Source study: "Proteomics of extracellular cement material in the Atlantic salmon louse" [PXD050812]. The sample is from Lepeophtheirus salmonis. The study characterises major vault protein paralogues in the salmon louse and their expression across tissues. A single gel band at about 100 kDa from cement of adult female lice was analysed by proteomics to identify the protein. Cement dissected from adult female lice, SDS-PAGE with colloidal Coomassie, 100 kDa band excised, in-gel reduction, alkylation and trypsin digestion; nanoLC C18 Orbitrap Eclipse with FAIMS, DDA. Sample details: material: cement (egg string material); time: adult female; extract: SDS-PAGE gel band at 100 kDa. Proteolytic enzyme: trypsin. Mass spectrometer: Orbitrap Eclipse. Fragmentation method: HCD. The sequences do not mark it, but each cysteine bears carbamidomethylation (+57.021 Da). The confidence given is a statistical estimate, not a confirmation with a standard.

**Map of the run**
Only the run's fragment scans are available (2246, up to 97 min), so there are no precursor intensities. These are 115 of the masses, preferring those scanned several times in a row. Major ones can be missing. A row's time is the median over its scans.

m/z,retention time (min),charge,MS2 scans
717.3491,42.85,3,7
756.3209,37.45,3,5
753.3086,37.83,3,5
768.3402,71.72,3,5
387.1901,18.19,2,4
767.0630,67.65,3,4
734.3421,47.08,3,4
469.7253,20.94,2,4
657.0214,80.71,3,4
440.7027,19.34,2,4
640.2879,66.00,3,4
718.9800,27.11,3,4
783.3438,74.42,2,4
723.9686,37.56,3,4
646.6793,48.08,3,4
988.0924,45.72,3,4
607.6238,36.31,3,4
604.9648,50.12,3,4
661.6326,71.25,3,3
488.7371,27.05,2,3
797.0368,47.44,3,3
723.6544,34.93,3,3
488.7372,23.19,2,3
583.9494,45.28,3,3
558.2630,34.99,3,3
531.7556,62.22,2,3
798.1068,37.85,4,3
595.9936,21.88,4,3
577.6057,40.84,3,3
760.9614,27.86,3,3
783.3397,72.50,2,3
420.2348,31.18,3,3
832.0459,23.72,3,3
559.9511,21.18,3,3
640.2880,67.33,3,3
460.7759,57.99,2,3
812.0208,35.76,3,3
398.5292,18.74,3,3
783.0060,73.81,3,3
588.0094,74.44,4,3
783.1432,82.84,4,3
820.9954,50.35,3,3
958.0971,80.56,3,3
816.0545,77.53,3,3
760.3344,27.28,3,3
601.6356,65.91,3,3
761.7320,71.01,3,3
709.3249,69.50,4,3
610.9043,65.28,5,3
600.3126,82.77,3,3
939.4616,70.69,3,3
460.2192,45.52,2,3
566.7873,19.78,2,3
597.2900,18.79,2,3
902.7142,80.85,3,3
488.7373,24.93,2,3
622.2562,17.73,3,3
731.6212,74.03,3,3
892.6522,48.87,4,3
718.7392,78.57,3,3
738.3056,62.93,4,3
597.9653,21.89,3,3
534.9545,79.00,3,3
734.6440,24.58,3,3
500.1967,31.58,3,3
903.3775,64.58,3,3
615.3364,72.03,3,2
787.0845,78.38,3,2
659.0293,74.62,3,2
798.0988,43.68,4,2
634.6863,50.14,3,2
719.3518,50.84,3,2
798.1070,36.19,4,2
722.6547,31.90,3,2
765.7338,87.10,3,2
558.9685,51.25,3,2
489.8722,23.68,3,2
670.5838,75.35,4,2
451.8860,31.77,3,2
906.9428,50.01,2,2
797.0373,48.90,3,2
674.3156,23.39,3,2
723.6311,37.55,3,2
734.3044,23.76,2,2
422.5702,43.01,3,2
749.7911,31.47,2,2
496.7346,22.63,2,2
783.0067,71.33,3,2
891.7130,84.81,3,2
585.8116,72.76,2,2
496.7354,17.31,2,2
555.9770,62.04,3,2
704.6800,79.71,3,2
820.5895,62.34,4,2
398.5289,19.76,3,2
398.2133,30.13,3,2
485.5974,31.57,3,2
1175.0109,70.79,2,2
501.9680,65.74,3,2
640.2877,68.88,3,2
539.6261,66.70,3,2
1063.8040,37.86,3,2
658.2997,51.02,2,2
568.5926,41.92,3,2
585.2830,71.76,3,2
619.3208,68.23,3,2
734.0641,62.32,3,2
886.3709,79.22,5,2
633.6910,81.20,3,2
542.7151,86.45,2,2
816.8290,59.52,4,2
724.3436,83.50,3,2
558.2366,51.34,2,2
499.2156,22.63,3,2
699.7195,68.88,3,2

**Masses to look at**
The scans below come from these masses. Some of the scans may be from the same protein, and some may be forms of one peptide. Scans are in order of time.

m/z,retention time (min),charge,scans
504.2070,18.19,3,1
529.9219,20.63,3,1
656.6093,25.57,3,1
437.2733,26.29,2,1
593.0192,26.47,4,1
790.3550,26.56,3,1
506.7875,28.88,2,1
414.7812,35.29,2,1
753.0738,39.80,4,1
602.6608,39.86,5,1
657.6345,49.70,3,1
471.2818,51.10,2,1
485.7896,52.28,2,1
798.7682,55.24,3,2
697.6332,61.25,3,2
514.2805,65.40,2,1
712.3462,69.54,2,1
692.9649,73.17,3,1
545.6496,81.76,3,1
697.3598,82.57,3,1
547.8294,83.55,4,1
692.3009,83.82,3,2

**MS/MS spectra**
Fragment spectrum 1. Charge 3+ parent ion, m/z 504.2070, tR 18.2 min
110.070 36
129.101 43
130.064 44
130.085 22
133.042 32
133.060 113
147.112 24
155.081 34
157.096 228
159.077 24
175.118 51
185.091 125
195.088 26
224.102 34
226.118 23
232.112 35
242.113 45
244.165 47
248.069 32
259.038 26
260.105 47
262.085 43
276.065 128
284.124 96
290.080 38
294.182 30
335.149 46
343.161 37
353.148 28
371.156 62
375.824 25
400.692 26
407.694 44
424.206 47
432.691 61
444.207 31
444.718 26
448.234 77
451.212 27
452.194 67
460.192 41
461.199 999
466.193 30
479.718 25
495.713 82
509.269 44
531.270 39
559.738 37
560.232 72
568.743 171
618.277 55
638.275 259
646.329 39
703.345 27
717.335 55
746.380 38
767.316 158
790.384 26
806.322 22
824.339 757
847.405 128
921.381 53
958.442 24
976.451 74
ID: DCVCEGSGHSQFK 0.99
Annotation: 110.070 (imm. H), 129.101 (y1-H2O), 130.085 (y1-NH3), 133.042 (imm. C(cam)), 147.112 (y1), 248.069 (a2), 276.065 (b2), 294.182 (y2), 424.206 (y8^2+), 479.718 (y9-H2O^2+), 509.269 (y4), 559.738 (y10-H2O^2+), 560.232 (y10-NH3^2+), 568.743 (y10^2+), 618.277 (y11^2+), 646.329 (y5), 703.345 (y6), 790.384 (y7), 847.405 (y8), 958.442 (y9-H2O), 976.451 (y9)

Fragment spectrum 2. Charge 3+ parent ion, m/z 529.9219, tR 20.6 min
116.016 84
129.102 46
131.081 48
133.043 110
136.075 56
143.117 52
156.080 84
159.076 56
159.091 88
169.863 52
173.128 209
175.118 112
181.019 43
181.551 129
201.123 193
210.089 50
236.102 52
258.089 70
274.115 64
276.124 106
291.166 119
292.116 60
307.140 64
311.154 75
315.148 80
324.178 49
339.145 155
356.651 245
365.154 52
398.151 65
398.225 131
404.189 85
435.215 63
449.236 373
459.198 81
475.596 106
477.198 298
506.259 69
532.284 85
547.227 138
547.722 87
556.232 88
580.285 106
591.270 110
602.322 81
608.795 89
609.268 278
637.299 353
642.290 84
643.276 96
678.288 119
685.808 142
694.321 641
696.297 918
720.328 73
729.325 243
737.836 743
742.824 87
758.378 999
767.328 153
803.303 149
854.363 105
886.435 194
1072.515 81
ID: LSNGGSWQPEKNDR 0.99
Annotation: 159.091 (imm. W), 173.128 (a2), 175.118 (y1), 201.123 (b2), 404.189 (y3), 459.198 (int. GSWQ), 532.284 (y4), 637.299 (y11^2+), 685.808 (y12-NH3^2+), 694.321 (y12^2+), 729.325 (y13-NH3^2+), 737.836 (y13^2+), 758.378 (y6), 886.435 (y7), 1072.515 (y8)

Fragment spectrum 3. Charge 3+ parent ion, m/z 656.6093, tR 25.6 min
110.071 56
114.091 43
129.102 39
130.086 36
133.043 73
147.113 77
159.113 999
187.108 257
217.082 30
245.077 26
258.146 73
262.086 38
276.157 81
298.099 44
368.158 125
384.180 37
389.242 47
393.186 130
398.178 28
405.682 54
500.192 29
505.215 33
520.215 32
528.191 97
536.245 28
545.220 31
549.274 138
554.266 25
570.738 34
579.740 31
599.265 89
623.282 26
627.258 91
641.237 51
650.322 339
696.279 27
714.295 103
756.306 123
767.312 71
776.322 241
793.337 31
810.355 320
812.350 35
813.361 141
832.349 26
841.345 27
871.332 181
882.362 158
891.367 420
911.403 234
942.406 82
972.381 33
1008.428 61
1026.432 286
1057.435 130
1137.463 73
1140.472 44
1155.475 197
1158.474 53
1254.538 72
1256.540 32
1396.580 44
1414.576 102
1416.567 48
ID: SVTEHCVEDTCTCLEK 0.99
Annotation: 110.071 (imm. H), 129.102 (y1-H2O), 130.086 (y1-NH3), 133.043 (imm. C(cam)), 147.113 (y1), 159.113 (a2), 187.108 (b2), 217.082 (int. DT), 245.077 (int. ED), 258.146 (y2-H2O), 262.086 (int. TC), 276.157 (y2), 298.099 (int. HC), 368.158 (int. TEH), 389.242 (y3), 398.178 (b7-H2O^2+), 405.682 (y6^2+), 520.215 (b9-H2O^2+), 528.191 (int. TEHC), 536.245 (b5-H2O), 549.274 (y4), 554.266 (b5), 570.738 (b10-H2O^2+), 579.740 (b10^2+), 650.322 (y5), 696.279 (b6-H2O), 714.295 (b6), 767.312 (y12-H2O^2+), 776.322 (y12^2+), 810.355 (y6), 813.361 (b7), 882.362 (y14-H2O^2+), 891.367 (y14^2+), 911.403 (y7), 942.406 (b8), 1008.428 (y8-H2O), 1026.432 (y8), 1057.435 (b9), 1137.463 (y9-H2O), 1140.472 (b10-H2O), 1155.475 (y9), 1158.474 (b10), 1254.538 (y10), 1414.576 (y11)

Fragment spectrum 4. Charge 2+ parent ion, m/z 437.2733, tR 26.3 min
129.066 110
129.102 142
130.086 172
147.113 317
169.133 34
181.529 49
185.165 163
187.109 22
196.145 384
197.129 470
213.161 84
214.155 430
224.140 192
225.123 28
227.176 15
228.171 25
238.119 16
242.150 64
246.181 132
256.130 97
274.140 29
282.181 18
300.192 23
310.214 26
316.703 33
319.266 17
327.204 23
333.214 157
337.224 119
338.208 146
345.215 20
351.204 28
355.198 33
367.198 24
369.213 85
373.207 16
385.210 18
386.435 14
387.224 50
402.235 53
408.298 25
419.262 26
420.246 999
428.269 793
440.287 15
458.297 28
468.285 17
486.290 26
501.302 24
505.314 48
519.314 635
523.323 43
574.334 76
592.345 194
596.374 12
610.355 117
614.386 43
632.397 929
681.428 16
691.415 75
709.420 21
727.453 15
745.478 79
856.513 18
ID: QILVSSVK 0.99
Annotation: 129.102 (y1-H2O), 130.086 (y1-NH3), 147.113 (y1), 185.165 (int. LV-CO), 187.109 (int. VS), 213.161 (int. LV), 214.155 (a2), 224.140 (b2-H2O), 225.123 (b2-NH3), 227.176 (int. IL), 228.171 (y2-H2O), 242.150 (b2), 246.181 (y2), 256.130 (int. VSS-H2O), 274.140 (int. VSS), 282.181 (int. LVS-H2O), 300.192 (int. LVS), 316.703 (y6^2+), 333.214 (y3), 337.224 (b3-H2O), 338.208 (b3-NH3), 373.207 (int. VSSV), 387.224 (int. LVSS), 402.235 (y4-H2O), 420.246 (y4), 428.269 (precursor-H2O^2+), 501.302 (y5-H2O), 519.314 (y5), 523.323 (b5-H2O), 610.355 (b6-H2O), 614.386 (y6-H2O), 632.397 (y6), 709.420 (b7-H2O), 745.478 (y7)

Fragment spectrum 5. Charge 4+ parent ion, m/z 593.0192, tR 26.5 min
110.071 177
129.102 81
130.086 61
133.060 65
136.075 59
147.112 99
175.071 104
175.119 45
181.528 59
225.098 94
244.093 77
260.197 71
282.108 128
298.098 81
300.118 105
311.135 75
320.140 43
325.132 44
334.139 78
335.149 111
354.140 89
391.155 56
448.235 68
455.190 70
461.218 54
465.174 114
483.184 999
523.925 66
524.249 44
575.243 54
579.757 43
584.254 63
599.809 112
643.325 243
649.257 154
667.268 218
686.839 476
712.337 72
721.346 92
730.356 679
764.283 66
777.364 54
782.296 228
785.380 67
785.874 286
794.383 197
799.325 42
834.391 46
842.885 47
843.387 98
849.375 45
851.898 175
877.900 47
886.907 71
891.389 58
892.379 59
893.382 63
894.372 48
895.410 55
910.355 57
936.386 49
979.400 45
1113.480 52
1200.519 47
ID: HSEEPSDQSSSYRPEEYTIK 0.99
Annotation: 110.071 (imm. H), 129.102 (y1-H2O), 130.086 (y1-NH3), 136.075 (imm. Y), 147.112 (y1), 175.071 (int. SS), 225.098 (b2), 244.093 (int. DQ), 260.197 (y2), 282.108 (int. PSD-H2O), 300.118 (int. PSD), 325.132 (b6-H2O^2+), 334.139 (b6^2+), 354.140 (b3), 455.190 (a4), 465.174 (b4-H2O), 483.184 (b4), 599.809 (y9^2+), 643.325 (y10^2+), 649.257 (b6-H2O), 667.268 (b6), 686.839 (y11^2+), 721.346 (y12-H2O^2+), 730.356 (y12^2+), 764.283 (b7-H2O), 782.296 (b7), 785.380 (y13-H2O^2+), 785.874 (y13-NH3^2+), 794.383 (y13^2+), 842.885 (y14-H2O^2+), 843.387 (y14-NH3^2+), 851.898 (y14^2+), 886.907 (y15-NH3^2+), 895.410 (y15^2+), 910.355 (b8)

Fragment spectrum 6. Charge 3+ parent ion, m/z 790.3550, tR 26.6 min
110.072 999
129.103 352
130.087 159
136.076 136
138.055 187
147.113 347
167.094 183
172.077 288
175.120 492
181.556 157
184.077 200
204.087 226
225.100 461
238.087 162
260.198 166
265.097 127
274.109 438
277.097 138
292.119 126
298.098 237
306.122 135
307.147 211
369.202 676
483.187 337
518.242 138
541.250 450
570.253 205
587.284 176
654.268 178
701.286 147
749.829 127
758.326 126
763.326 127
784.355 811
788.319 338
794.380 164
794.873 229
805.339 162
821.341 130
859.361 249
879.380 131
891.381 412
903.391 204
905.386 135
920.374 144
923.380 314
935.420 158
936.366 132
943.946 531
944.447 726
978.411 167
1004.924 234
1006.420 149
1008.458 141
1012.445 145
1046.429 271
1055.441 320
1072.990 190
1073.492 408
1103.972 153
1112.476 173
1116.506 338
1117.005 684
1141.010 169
Same neutral mass as scan 5, in a different charge state and at about the same time. Shared peaks include scan 5's b2, b4, y1 and y2.
ID: HSEEPSDQSSSYRPEEYTIK 0.90
Annotation: 110.072 (imm. H), 129.103 (y1-H2O), 130.087 (y1-NH3), 136.076 (imm. Y), 147.113 (y1), 225.100 (b2), 260.198 (y2), 483.187 (b4), 784.355 (precursor-H2O^3+), 923.380 (b16^2+), 943.946 (y16^2+), 944.447 (y16^2+ isotope), 1004.924 (b17^2+), 1008.458 (y17^2+), 1046.429 (b18-H2O^2+), 1055.441 (b18^2+), 1072.990 (y18^2+), 1073.492 (y18^2+ isotope), 1116.506 (y19^2+), 1117.005 (y19^2+ isotope)

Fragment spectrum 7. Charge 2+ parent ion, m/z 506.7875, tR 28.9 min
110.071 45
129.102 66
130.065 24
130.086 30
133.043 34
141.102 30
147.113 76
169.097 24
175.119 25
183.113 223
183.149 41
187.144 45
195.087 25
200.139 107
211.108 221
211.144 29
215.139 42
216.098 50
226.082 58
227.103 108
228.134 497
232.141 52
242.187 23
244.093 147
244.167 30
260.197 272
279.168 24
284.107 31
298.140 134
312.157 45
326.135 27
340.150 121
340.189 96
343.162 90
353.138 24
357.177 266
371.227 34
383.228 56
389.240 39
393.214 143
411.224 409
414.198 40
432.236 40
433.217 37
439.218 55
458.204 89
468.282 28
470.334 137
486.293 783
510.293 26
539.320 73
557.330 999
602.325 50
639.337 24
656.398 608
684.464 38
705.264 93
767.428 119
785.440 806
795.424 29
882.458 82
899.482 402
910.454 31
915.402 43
ID: LNEVAPEIK 0.99
Annotation: 129.102 (y1-H2O), 130.086 (y1-NH3), 141.102 (int. AP-CO), 147.113 (y1), 169.097 (int. AP), 200.139 (a2), 211.108 (b2-NH3), 216.098 (int. NE-CO), 226.082 (int. NE-H2O), 227.103 (int. PE), 228.134 (b2), 242.187 (y2-H2O), 244.093 (int. NE), 260.197 (y2), 279.168 (y5^2+), 298.140 (int. APE), 340.150 (b3-NH3), 340.189 (int. PEI), 343.162 (int. NEV), 357.177 (b3), 371.227 (y3-H2O), 389.240 (y3), 411.224 (int. APEI), 414.198 (int. NEVA), 439.218 (b4-NH3), 468.282 (y4-H2O), 486.293 (y4), 539.320 (y5-H2O), 557.330 (y5), 656.398 (y6), 767.428 (y7-H2O), 785.440 (y7), 882.458 (y8-NH3), 899.482 (y8)

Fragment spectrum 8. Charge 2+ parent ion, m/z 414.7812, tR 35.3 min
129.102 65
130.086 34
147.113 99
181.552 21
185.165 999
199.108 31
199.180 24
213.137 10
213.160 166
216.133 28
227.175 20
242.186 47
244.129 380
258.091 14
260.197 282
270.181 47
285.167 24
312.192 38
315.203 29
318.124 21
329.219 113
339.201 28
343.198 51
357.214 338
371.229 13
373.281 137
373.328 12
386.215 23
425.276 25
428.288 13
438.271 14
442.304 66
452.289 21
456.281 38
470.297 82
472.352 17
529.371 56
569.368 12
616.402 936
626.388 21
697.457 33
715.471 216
ID: LVSGVILK 0.99
Annotation: 129.102 (y1-H2O), 130.086 (y1-NH3), 147.113 (y1), 185.165 (a2), 199.180 (int. IL-CO), 213.160 (b2), 227.175 (int. IL), 242.186 (y2-H2O), 244.129 (int. VSG), 260.197 (y2), 270.181 (int. GVI), 329.219 (a4), 339.201 (b4-H2O), 343.198 (int. VSGV), 357.214 (b4), 373.281 (y3), 428.288 (a5), 438.271 (b5-H2O), 456.281 (b5), 472.352 (y4), 529.371 (y5), 569.368 (b6), 616.402 (y6), 697.457 (y7-H2O), 715.471 (y7)

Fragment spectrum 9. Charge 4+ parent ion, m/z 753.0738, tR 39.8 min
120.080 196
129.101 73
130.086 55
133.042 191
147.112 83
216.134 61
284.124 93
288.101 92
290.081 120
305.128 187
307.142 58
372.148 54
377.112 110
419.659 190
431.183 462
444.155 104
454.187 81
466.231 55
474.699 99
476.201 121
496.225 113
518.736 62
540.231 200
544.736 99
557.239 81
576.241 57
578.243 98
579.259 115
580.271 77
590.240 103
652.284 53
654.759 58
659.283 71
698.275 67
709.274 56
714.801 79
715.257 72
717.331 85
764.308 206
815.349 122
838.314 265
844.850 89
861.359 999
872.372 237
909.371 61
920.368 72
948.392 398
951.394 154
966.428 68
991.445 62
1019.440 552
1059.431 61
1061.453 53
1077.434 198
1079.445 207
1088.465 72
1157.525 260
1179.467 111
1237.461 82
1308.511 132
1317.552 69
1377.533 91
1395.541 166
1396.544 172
ID: HDHGDFEIQIENEQCPDDIHSSCVK 0.90
Annotation: 120.080 (imm. F), 129.101 (y1-H2O), 130.086 (y1-NH3), 133.042 (imm. C(cam)), 147.112 (y1), 372.148 (b3-H2O), 419.659 (b7^2+), 476.201 (b8^2+), 540.231 (b9^2+), 579.259 (y10^2+), 580.271 (y5), 652.284 (b11-H2O^2+), 659.283 (y11^2+), 709.274 (b6), 714.801 (y12-NH3^2+), 717.331 (y6), 838.314 (b7), 844.850 (y14^2+), 909.371 (y15^2+), 951.394 (b8), 1061.453 (b9-H2O), 1079.445 (b9), 1157.525 (y10), 1317.552 (y11)
Apparently also in the isolation window: VGCHPTYGFCESPGECICK (3+), giving 307.142 (y2), 454.187 (b4), 815.349 (b7), 872.372 (b8), 1019.440 (b9), 1179.467 (b10), 1308.511 (b11), 1395.541 (b12)

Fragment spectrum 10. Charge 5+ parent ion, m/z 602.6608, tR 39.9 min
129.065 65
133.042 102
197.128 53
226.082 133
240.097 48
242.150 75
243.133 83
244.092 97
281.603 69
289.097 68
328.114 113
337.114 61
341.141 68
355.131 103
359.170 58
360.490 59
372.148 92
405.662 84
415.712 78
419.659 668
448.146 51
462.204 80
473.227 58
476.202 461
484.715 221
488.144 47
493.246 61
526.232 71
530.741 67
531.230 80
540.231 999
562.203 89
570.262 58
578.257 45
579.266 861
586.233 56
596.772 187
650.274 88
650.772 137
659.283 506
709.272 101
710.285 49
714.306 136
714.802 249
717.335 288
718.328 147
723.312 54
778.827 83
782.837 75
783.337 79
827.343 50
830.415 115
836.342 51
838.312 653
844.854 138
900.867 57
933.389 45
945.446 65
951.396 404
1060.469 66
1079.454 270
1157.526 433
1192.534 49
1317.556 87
The same neutral mass as scan 9, at another charge and at about the same time. Shared peaks include scan 9's b9, b9^2+, y6, y10, y10^2+, y11, y11^2+ and y14^2+.
ID: HDHGDFEIQIENEQCPDDIHSSCVK 0.99
Annotation: 133.042 (imm. C(cam)), 226.082 (int. EN-H2O), 242.150 (int. IQ), 243.133 (int. EI), 244.092 (int. EN), 281.603 (b5^2+), 289.097 (int. QC), 328.114 (int. PDD), 359.170 (y6^2+), 360.490 (b9^3+), 415.712 (y7^2+), 419.659 (b7^2+), 473.227 (y8^2+), 476.202 (b8^2+), 488.144 (int. CPDD), 493.246 (y4), 530.741 (y9^2+), 531.230 (b9-H2O^2+), 540.231 (b9^2+), 562.203 (b5), 570.262 (y10-H2O^2+), 578.257 (int. PDDIH), 579.266 (y10^2+), 596.772 (b10^2+), 650.274 (y11-H2O^2+), 650.772 (y11-NH3^2+), 659.283 (y11^2+), 709.272 (b6), 714.306 (y12-H2O^2+), 714.802 (y12-NH3^2+), 717.335 (y6), 723.312 (y12^2+), 778.827 (y13-H2O^2+), 782.837 (b13^2+), 783.337 (b13^2+ isotope), 830.415 (y7), 836.342 (y14-NH3^2+), 838.312 (b7), 844.854 (y14^2+), 900.867 (y15-NH3^2+), 933.389 (b8-H2O), 945.446 (y8), 951.396 (b8), 1060.469 (y9), 1079.454 (b9), 1157.526 (y10), 1192.534 (b10), 1317.556 (y11)

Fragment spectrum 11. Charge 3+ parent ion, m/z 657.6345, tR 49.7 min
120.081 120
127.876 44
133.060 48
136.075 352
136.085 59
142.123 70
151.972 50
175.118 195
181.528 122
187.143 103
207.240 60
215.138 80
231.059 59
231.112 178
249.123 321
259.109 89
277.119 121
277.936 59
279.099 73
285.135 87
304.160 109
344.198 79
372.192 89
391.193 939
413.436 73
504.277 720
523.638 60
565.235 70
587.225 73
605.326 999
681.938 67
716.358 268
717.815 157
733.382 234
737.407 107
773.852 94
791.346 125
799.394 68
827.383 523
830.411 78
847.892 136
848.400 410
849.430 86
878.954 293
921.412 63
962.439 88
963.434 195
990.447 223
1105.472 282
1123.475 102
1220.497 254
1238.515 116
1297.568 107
ID: EFIFHGNYDDQTISER 0.99
Annotation: 120.081 (imm. F), 136.075 (imm. Y), 175.118 (y1), 187.143 (int. TI-CO), 215.138 (int. TI), 231.059 (int. DD), 249.123 (a2), 259.109 (b2-H2O), 277.119 (b2), 279.099 (int. YD), 285.135 (int. FH), 304.160 (y2), 372.192 (b3-H2O), 391.193 (y3), 504.277 (y4), 605.326 (y5), 716.358 (y6-NH3), 717.815 (y12^2+), 733.382 (y6), 791.346 (y13^2+), 827.383 (b7-H2O), 830.411 (y7-H2O), 847.892 (y14^2+), 848.400 (y7), 921.412 (y15^2+), 963.434 (y8), 990.447 (b8-H2O), 1105.472 (b9-H2O), 1123.475 (b9), 1220.497 (b10-H2O), 1238.515 (b10), 1297.568 (y11)

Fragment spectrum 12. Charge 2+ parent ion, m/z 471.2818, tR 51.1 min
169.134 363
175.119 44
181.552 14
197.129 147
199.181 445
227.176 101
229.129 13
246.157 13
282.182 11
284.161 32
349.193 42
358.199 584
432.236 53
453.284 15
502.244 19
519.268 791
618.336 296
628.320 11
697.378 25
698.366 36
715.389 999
ID: LIPVSWAR 0.99
Annotation: 169.134 (int. PV-CO), 175.119 (y1), 197.129 (int. PV), 199.181 (a2), 227.176 (b2), 229.129 (y2-NH3), 246.157 (y2), 284.161 (int. PVS), 349.193 (y6-H2O^2+), 358.199 (y6^2+), 432.236 (y3), 502.244 (y4-NH3), 519.268 (y4), 618.336 (y5), 697.378 (y6-H2O), 698.366 (y6-NH3), 715.389 (y6)

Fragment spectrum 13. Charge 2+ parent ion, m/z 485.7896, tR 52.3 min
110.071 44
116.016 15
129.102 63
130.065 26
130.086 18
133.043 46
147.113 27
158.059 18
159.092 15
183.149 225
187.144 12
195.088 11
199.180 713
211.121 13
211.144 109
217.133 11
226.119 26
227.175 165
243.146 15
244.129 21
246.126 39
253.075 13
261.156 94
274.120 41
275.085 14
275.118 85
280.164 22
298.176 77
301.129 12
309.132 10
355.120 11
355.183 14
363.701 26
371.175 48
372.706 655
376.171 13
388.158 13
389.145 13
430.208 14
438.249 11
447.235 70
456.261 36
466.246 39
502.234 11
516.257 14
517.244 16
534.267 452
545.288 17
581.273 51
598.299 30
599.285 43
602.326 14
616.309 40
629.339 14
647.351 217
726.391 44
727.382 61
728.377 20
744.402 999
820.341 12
ID: IIPLSWNK 0.99
Annotation: 129.102 (y1-H2O), 130.086 (y1-NH3), 147.113 (y1), 159.092 (imm. W), 183.149 (int. IP-CO), 199.180 (a2), 211.144 (int. IP), 227.175 (b2), 243.146 (y2-H2O), 244.129 (y2-NH3), 246.126 (int. SW-CO), 261.156 (y2), 274.120 (int. SW), 280.164 (int. PLS-H2O), 298.176 (int. PLS), 301.129 (int. WN), 363.701 (y6-H2O^2+), 372.706 (y6^2+), 430.208 (y3-NH3), 447.235 (y3), 516.257 (y4-H2O), 517.244 (y4-NH3), 534.267 (y4), 598.299 (int. PLSWN), 629.339 (y5-H2O), 647.351 (y5), 726.391 (y6-H2O), 727.382 (y6-NH3), 744.402 (y6)

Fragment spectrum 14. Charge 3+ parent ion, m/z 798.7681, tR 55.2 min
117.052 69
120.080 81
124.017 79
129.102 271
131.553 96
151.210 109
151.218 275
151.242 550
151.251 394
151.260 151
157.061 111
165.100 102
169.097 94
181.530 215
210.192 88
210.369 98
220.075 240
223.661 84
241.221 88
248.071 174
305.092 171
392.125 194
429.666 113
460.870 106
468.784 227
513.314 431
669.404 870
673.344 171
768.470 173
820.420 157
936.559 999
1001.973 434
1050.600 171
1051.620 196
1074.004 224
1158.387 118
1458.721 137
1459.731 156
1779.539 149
ID: GNSNGLKPQTSFLNPAVPAQVVR 0.60
Annotation: 120.080 (imm. F), 468.784 (y9^2+), 669.404 (y6), 768.470 (y7), 936.559 (y9), 1050.600 (y10), 1458.721 (b14), 1459.731 (b14 isotope)

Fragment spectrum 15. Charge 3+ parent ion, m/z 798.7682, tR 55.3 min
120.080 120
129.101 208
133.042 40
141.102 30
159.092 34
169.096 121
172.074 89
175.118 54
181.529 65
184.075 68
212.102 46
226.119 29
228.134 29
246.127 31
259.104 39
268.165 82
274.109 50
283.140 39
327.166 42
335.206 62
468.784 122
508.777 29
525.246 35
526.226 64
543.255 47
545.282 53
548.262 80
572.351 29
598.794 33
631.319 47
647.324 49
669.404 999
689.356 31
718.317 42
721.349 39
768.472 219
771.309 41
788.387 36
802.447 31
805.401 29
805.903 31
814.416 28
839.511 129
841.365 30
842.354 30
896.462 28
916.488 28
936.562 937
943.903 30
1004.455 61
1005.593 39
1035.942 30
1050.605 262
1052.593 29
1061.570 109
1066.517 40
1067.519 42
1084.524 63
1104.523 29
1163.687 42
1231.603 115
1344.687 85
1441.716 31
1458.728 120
ID: GNSNGLKPQTSFLNPAVPAQVVR 0.99
Annotation: 120.080 (imm. F), 141.102 (int. PA-CO), 169.096 (int. PA), 172.074 (b2), 175.118 (y1), 212.102 (int. NP), 226.119 (int. PQ), 228.134 (int. LN), 259.104 (b3), 268.165 (int. PAV), 283.140 (int. NPA), 327.166 (int. PQT), 335.206 (y6^2+), 468.784 (y9^2+), 525.246 (b6-H2O), 526.226 (b6-NH3), 543.255 (b6), 572.351 (y5), 669.404 (y6), 721.349 (b14-NH3^2+), 768.472 (y7), 805.401 (b16-NH3^2+), 805.903 (b16-NH3^2+ isotope), 839.511 (y8), 896.462 (b9), 936.562 (y9), 1050.605 (y10), 1066.517 (b11-H2O), 1067.519 (b11-NH3), 1084.524 (b11), 1163.687 (y11), 1231.603 (b12), 1344.687 (b13), 1441.716 (b14-NH3), 1458.728 (b14)

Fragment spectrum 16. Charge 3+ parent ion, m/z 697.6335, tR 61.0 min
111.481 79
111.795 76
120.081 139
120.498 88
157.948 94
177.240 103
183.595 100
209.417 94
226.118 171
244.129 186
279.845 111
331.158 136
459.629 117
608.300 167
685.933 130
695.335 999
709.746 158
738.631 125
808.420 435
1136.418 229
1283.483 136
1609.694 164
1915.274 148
ID: DKSPSEDM(+15.99)DDFISSWTSK 0.90
Annotation: 120.081 (imm. F), 226.118 (b2-H2O), 244.129 (b2), 331.158 (b3), 608.300 (y5), 695.335 (y6), 808.420 (y7), 1136.418 (b10), 1283.483 (b11)

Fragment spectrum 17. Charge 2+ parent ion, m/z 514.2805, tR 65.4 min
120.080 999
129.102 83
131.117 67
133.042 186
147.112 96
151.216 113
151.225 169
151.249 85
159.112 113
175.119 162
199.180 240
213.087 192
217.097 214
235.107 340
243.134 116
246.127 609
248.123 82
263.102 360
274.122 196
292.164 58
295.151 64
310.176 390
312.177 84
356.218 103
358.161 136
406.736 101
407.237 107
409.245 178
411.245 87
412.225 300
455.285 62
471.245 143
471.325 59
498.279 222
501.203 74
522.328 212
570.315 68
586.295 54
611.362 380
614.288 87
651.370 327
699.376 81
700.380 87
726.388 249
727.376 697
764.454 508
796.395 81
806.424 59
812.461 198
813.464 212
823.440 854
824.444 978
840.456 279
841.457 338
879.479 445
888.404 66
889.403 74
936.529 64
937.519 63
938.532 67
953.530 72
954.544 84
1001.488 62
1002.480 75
ID: FDIEIVYK picked at isotope +1 0.99
Annotation: 120.080 (imm. F), 129.102 (y1-H2O), 147.112 (y1), 235.107 (a2), 263.102 (b2), 292.164 (y2-H2O), 310.176 (y2), 356.218 (int. IEI), 358.161 (int. DIE), 409.245 (y3), 455.285 (int. IEIV), 471.245 (int. DIEI), 522.328 (y4), 651.370 (y5), 699.376 (b6-H2O), 700.380 (b6-H2O isotope), 764.454 (y6), 879.479 (y7)

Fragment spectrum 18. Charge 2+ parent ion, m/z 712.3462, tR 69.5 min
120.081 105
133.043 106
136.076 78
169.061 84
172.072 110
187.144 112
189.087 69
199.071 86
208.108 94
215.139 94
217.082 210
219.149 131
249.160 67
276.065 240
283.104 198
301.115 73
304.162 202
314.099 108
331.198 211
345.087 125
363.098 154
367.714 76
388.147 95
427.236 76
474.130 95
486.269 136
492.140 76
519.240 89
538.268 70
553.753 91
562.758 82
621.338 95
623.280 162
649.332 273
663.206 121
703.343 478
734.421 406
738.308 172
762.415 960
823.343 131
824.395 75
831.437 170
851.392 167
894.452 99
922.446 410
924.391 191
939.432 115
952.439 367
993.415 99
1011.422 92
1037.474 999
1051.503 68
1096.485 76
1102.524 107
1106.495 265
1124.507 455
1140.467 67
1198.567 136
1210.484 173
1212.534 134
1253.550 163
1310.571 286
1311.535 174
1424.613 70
ID: QPFVTIDFGDER 0.99
Annotation: 120.081 (imm. F), 208.108 (b2-H2O), 304.162 (y2), 623.280 (y5), 703.343 (precursor-H2O^2+), 738.308 (y6), 851.392 (y7), 952.439 (y8), 1051.503 (y9), 1102.524 (b10-H2O), 1198.567 (y10)

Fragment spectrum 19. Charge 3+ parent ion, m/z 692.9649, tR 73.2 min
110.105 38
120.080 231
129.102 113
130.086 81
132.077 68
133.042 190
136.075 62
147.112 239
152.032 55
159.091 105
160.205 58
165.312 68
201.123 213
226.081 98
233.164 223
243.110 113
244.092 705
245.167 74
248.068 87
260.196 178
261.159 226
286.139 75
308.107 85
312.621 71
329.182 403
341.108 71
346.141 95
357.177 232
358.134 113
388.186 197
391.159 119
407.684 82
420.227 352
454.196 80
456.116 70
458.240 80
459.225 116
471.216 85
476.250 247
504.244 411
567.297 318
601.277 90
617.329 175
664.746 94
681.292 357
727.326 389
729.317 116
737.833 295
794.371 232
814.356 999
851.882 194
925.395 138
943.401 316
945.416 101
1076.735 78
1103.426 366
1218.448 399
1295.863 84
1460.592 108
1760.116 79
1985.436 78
ID: AGDIFLNQDCESCFCLK 0.99
Annotation: 120.080 (imm. F), 129.102 (y1-H2O), 130.086 (y1-NH3), 133.042 (imm. C(cam)), 147.112 (y1), 226.081 (b3-H2O), 233.164 (int. IF-CO), 243.110 (int. NQ), 244.092 (b3), 248.068 (int. SC), 260.196 (y2), 261.159 (int. IF), 286.139 (int. GDI), 308.107 (int. CF), 329.182 (a4), 357.177 (b4), 358.134 (int. NQD), 407.684 (y6^2+), 420.227 (y3), 471.216 (int. LNQD), 476.250 (a5), 504.244 (b5), 567.297 (y4), 617.329 (b6), 727.326 (y5), 814.356 (y6), 925.395 (y7-H2O), 943.401 (y7), 1103.426 (y8), 1218.448 (y9)

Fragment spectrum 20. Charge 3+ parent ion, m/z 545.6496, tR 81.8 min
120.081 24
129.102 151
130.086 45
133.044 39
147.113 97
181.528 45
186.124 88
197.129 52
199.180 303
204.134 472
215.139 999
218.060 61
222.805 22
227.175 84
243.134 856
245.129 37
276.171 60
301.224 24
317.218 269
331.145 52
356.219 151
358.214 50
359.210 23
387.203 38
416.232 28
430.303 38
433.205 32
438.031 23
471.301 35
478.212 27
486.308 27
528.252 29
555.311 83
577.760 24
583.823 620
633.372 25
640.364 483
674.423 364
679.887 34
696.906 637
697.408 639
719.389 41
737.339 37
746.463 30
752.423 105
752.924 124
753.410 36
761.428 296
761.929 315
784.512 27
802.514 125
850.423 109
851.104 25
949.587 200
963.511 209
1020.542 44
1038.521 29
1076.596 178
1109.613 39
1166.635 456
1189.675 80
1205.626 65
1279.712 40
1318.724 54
ID: LELIGCFKPFIIGK 0.99
Annotation: 120.081 (imm. F), 129.102 (y1-H2O), 130.086 (y1-NH3), 133.044 (imm. C(cam)), 147.113 (y1), 186.124 (y2-H2O), 199.180 (int. LI-CO), 204.134 (y2), 215.139 (a2), 218.060 (int. GC), 227.175 (int. LI), 243.134 (b2), 245.129 (int. PF), 276.171 (int. FK), 317.218 (y3), 331.145 (int. IGC), 356.219 (b3), 358.214 (int. PFI), 430.303 (y4), 478.212 (int. IGCF), 486.308 (int. KPFI), 555.311 (y9^2+), 583.823 (y10^2+), 640.364 (y11^2+), 674.423 (y6), 696.906 (y12^2+), 697.408 (y12^2+ isotope), 752.423 (y13-H2O^2+), 752.924 (y13-H2O^2+ isotope), 761.428 (y13^2+), 761.929 (y13^2+ isotope), 802.514 (y7), 949.587 (y8), 1109.613 (y9), 1166.635 (y10), 1205.626 (b10), 1279.712 (y11), 1318.724 (b11)

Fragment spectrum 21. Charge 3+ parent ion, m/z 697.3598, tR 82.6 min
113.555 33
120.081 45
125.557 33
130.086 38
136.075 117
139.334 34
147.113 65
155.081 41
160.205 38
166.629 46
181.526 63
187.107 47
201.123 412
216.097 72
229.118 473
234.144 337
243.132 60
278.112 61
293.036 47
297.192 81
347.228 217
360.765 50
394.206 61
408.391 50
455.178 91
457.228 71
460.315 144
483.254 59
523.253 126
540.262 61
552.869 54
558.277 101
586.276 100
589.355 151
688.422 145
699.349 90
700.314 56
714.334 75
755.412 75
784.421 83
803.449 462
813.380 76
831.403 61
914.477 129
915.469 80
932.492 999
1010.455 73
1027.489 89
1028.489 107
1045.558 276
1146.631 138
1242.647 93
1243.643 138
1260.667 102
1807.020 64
ID: VEYNGPGINTLEDVELISK 0.99
Annotation: 130.086 (y1-NH3), 136.075 (imm. Y), 147.113 (y1), 155.081 (int. GP), 201.123 (a2), 216.097 (int. NT), 229.118 (b2), 234.144 (y2), 243.132 (int. LE), 278.112 (int. YN), 347.228 (y3), 457.228 (int. LEDV), 460.315 (y4), 483.254 (int. PGINT), 589.355 (y5), 688.422 (y6), 755.412 (y14-H2O^2+), 803.449 (y7), 813.380 (b8-NH3), 914.477 (y8-H2O), 915.469 (y8-NH3), 932.492 (y8), 1027.489 (b10-H2O), 1028.489 (b10-H2O isotope), 1146.631 (y10), 1242.647 (y11-H2O), 1243.643 (y11-NH3), 1260.667 (y11)

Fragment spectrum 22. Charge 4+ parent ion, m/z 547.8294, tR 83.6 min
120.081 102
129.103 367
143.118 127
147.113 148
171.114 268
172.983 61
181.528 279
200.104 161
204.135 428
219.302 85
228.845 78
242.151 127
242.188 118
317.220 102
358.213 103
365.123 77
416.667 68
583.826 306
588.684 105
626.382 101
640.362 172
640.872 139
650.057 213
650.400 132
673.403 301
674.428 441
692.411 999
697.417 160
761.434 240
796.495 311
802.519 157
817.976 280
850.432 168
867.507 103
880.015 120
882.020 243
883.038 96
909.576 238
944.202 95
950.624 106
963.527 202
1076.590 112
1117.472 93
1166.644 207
Compared with scan 20, the neutral mass is about 553.36 Da heavier. Shared peaks include that scan's y2, y3, y6, y7, y10, y10^2+, y11^2+ and y13^2+. Moved by the same mass: that scan's b2 to 796.495 (b8 here), b3 to 909.576 (b9 here).
ID: LGAALKLELIGCFKPFIIGK 0.99
Annotation: 120.081 (imm. F), 129.103 (y1-H2O), 143.118 (a2), 147.113 (y1), 171.114 (b2), 200.104 (int. GAA), 204.135 (y2), 242.151 (b3), 242.188 (int. LK), 317.220 (y3), 358.213 (int. PFI), 583.826 (y10^2+), 640.362 (y11^2+), 673.403 (y18^3+), 674.428 (y6), 692.411 (y19^3+), 761.434 (y13^2+), 796.495 (b8), 802.519 (y7), 817.976 (y14^2+), 880.015 (b16^2+), 882.020 (y15^2+), 909.576 (b9), 1166.644 (y10)

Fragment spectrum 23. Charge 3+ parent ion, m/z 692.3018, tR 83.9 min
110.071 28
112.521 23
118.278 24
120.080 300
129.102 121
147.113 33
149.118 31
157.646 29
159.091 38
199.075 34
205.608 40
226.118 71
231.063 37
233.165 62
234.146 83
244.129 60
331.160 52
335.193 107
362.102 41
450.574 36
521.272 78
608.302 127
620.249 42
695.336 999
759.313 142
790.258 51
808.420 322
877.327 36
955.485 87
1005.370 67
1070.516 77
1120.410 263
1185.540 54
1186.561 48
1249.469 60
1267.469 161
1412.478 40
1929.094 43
Compared with scan 16, this peptide measures about 16.00 Da lighter. The peaks in common include that scan's b2, b3, y5, y6 and y7. Moved by the same mass: scan 16's b10 to 1120.410, b11 to 1267.469.
ID: DKSPSEDMDDFISSWTSK 0.99
Annotation: 120.080 (imm. F), 129.102 (y1-H2O), 147.113 (y1), 159.091 (imm. W), 205.608 (b4-H2O^2+), 226.118 (b2-H2O), 231.063 (int. DD), 234.146 (y2), 244.129 (b2), 331.160 (b3), 335.193 (y3), 362.102 (int. DMD), 521.272 (y4), 608.302 (y5), 695.336 (y6), 759.313 (b7), 808.420 (y7), 955.485 (y8), 1005.370 (b9), 1070.516 (y9), 1120.410 (b10), 1185.540 (y10), 1249.469 (b11-H2O), 1267.469 (b11)

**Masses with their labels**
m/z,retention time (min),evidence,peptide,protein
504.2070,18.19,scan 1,DCVCEGSGHSQFK,hypothetical protein (A0A817FCE1)
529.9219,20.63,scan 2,LSNGGSWQPEKNDR,hypothetical protein (A0A817FCE1)
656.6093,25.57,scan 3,SVTEHCVEDTCTCLEK,hypothetical protein (A0A817FCE1)
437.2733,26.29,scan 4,QILVSSVK,hypothetical protein (A0A817FCE1)
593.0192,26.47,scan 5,HSEEPSDQSSSYRPEEYTIK,hypothetical protein (A0A817FCE1)
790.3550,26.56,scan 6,HSEEPSDQSSSYRPEEYTIK,hypothetical protein (A0A817FCE1)
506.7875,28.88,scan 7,LNEVAPEIK,hypothetical protein (A0A817FCE1)
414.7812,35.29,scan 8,LVSGVILK,hypothetical protein (A0A817FCE1)
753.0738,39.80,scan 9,HDHGDFEIQIENEQCPDDIHSSCVK,hypothetical protein (A0A817FCE1)
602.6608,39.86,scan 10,HDHGDFEIQIENEQCPDDIHSSCVK,hypothetical protein (A0A817FCE1)
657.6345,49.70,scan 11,EFIFHGNYDDQTISER,hypothetical protein (A0A817FCE1)
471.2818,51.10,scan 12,LIPVSWAR,hypothetical protein (A0A817FCE1)
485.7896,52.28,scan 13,IIPLSWNK,hypothetical protein (A0A817FCE1)
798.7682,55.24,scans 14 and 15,GNSNGLKPQTSFLNPAVPAQVVR,hypothetical protein (A0A817FCE1)
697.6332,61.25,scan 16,DKSPSEDM(+15.99)DDFISSWTSK,hypothetical protein (A0A817FCE1)
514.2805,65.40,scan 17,FDIEIVYK picked at isotope +1,hypothetical protein (A0A817FCE1)
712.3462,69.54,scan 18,QPFVTIDFGDER,hypothetical protein (A0A817FCE1)
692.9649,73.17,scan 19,AGDIFLNQDCESCFCLK,hypothetical protein (A0A817FCE1)
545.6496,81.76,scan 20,LELIGCFKPFIIGK,hypothetical protein (A0A817FCE1)
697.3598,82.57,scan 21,VEYNGPGINTLEDVELISK,hypothetical protein (A0A817FCE1)
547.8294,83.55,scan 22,LGAALKLELIGCFKPFIIGK,hypothetical protein (A0A817FCE1)
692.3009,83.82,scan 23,DKSPSEDMDDFISSWTSK,hypothetical protein (A0A817FCE1)

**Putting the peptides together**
- Scans 1, 2, 3, 4, 5, 6, 7, 8, 9, 10, 11, 12, 13, 15, 16, 17, 18, 19, 20, 21, 22 and 23: 19 peptides of hypothetical protein (LSAA_262, A0A817FCE1). These scans cover residues 1832-1851, 1886-1913, 2014-2044, 2101-2108, 2122-2155, 2186-2201, 2214-2241, 2313-2329, 2752-2767, 2869-2881, 2901-2925, 2984-2991 and 3029-3046 of its 3767 residues. Scan 14 may belong here too.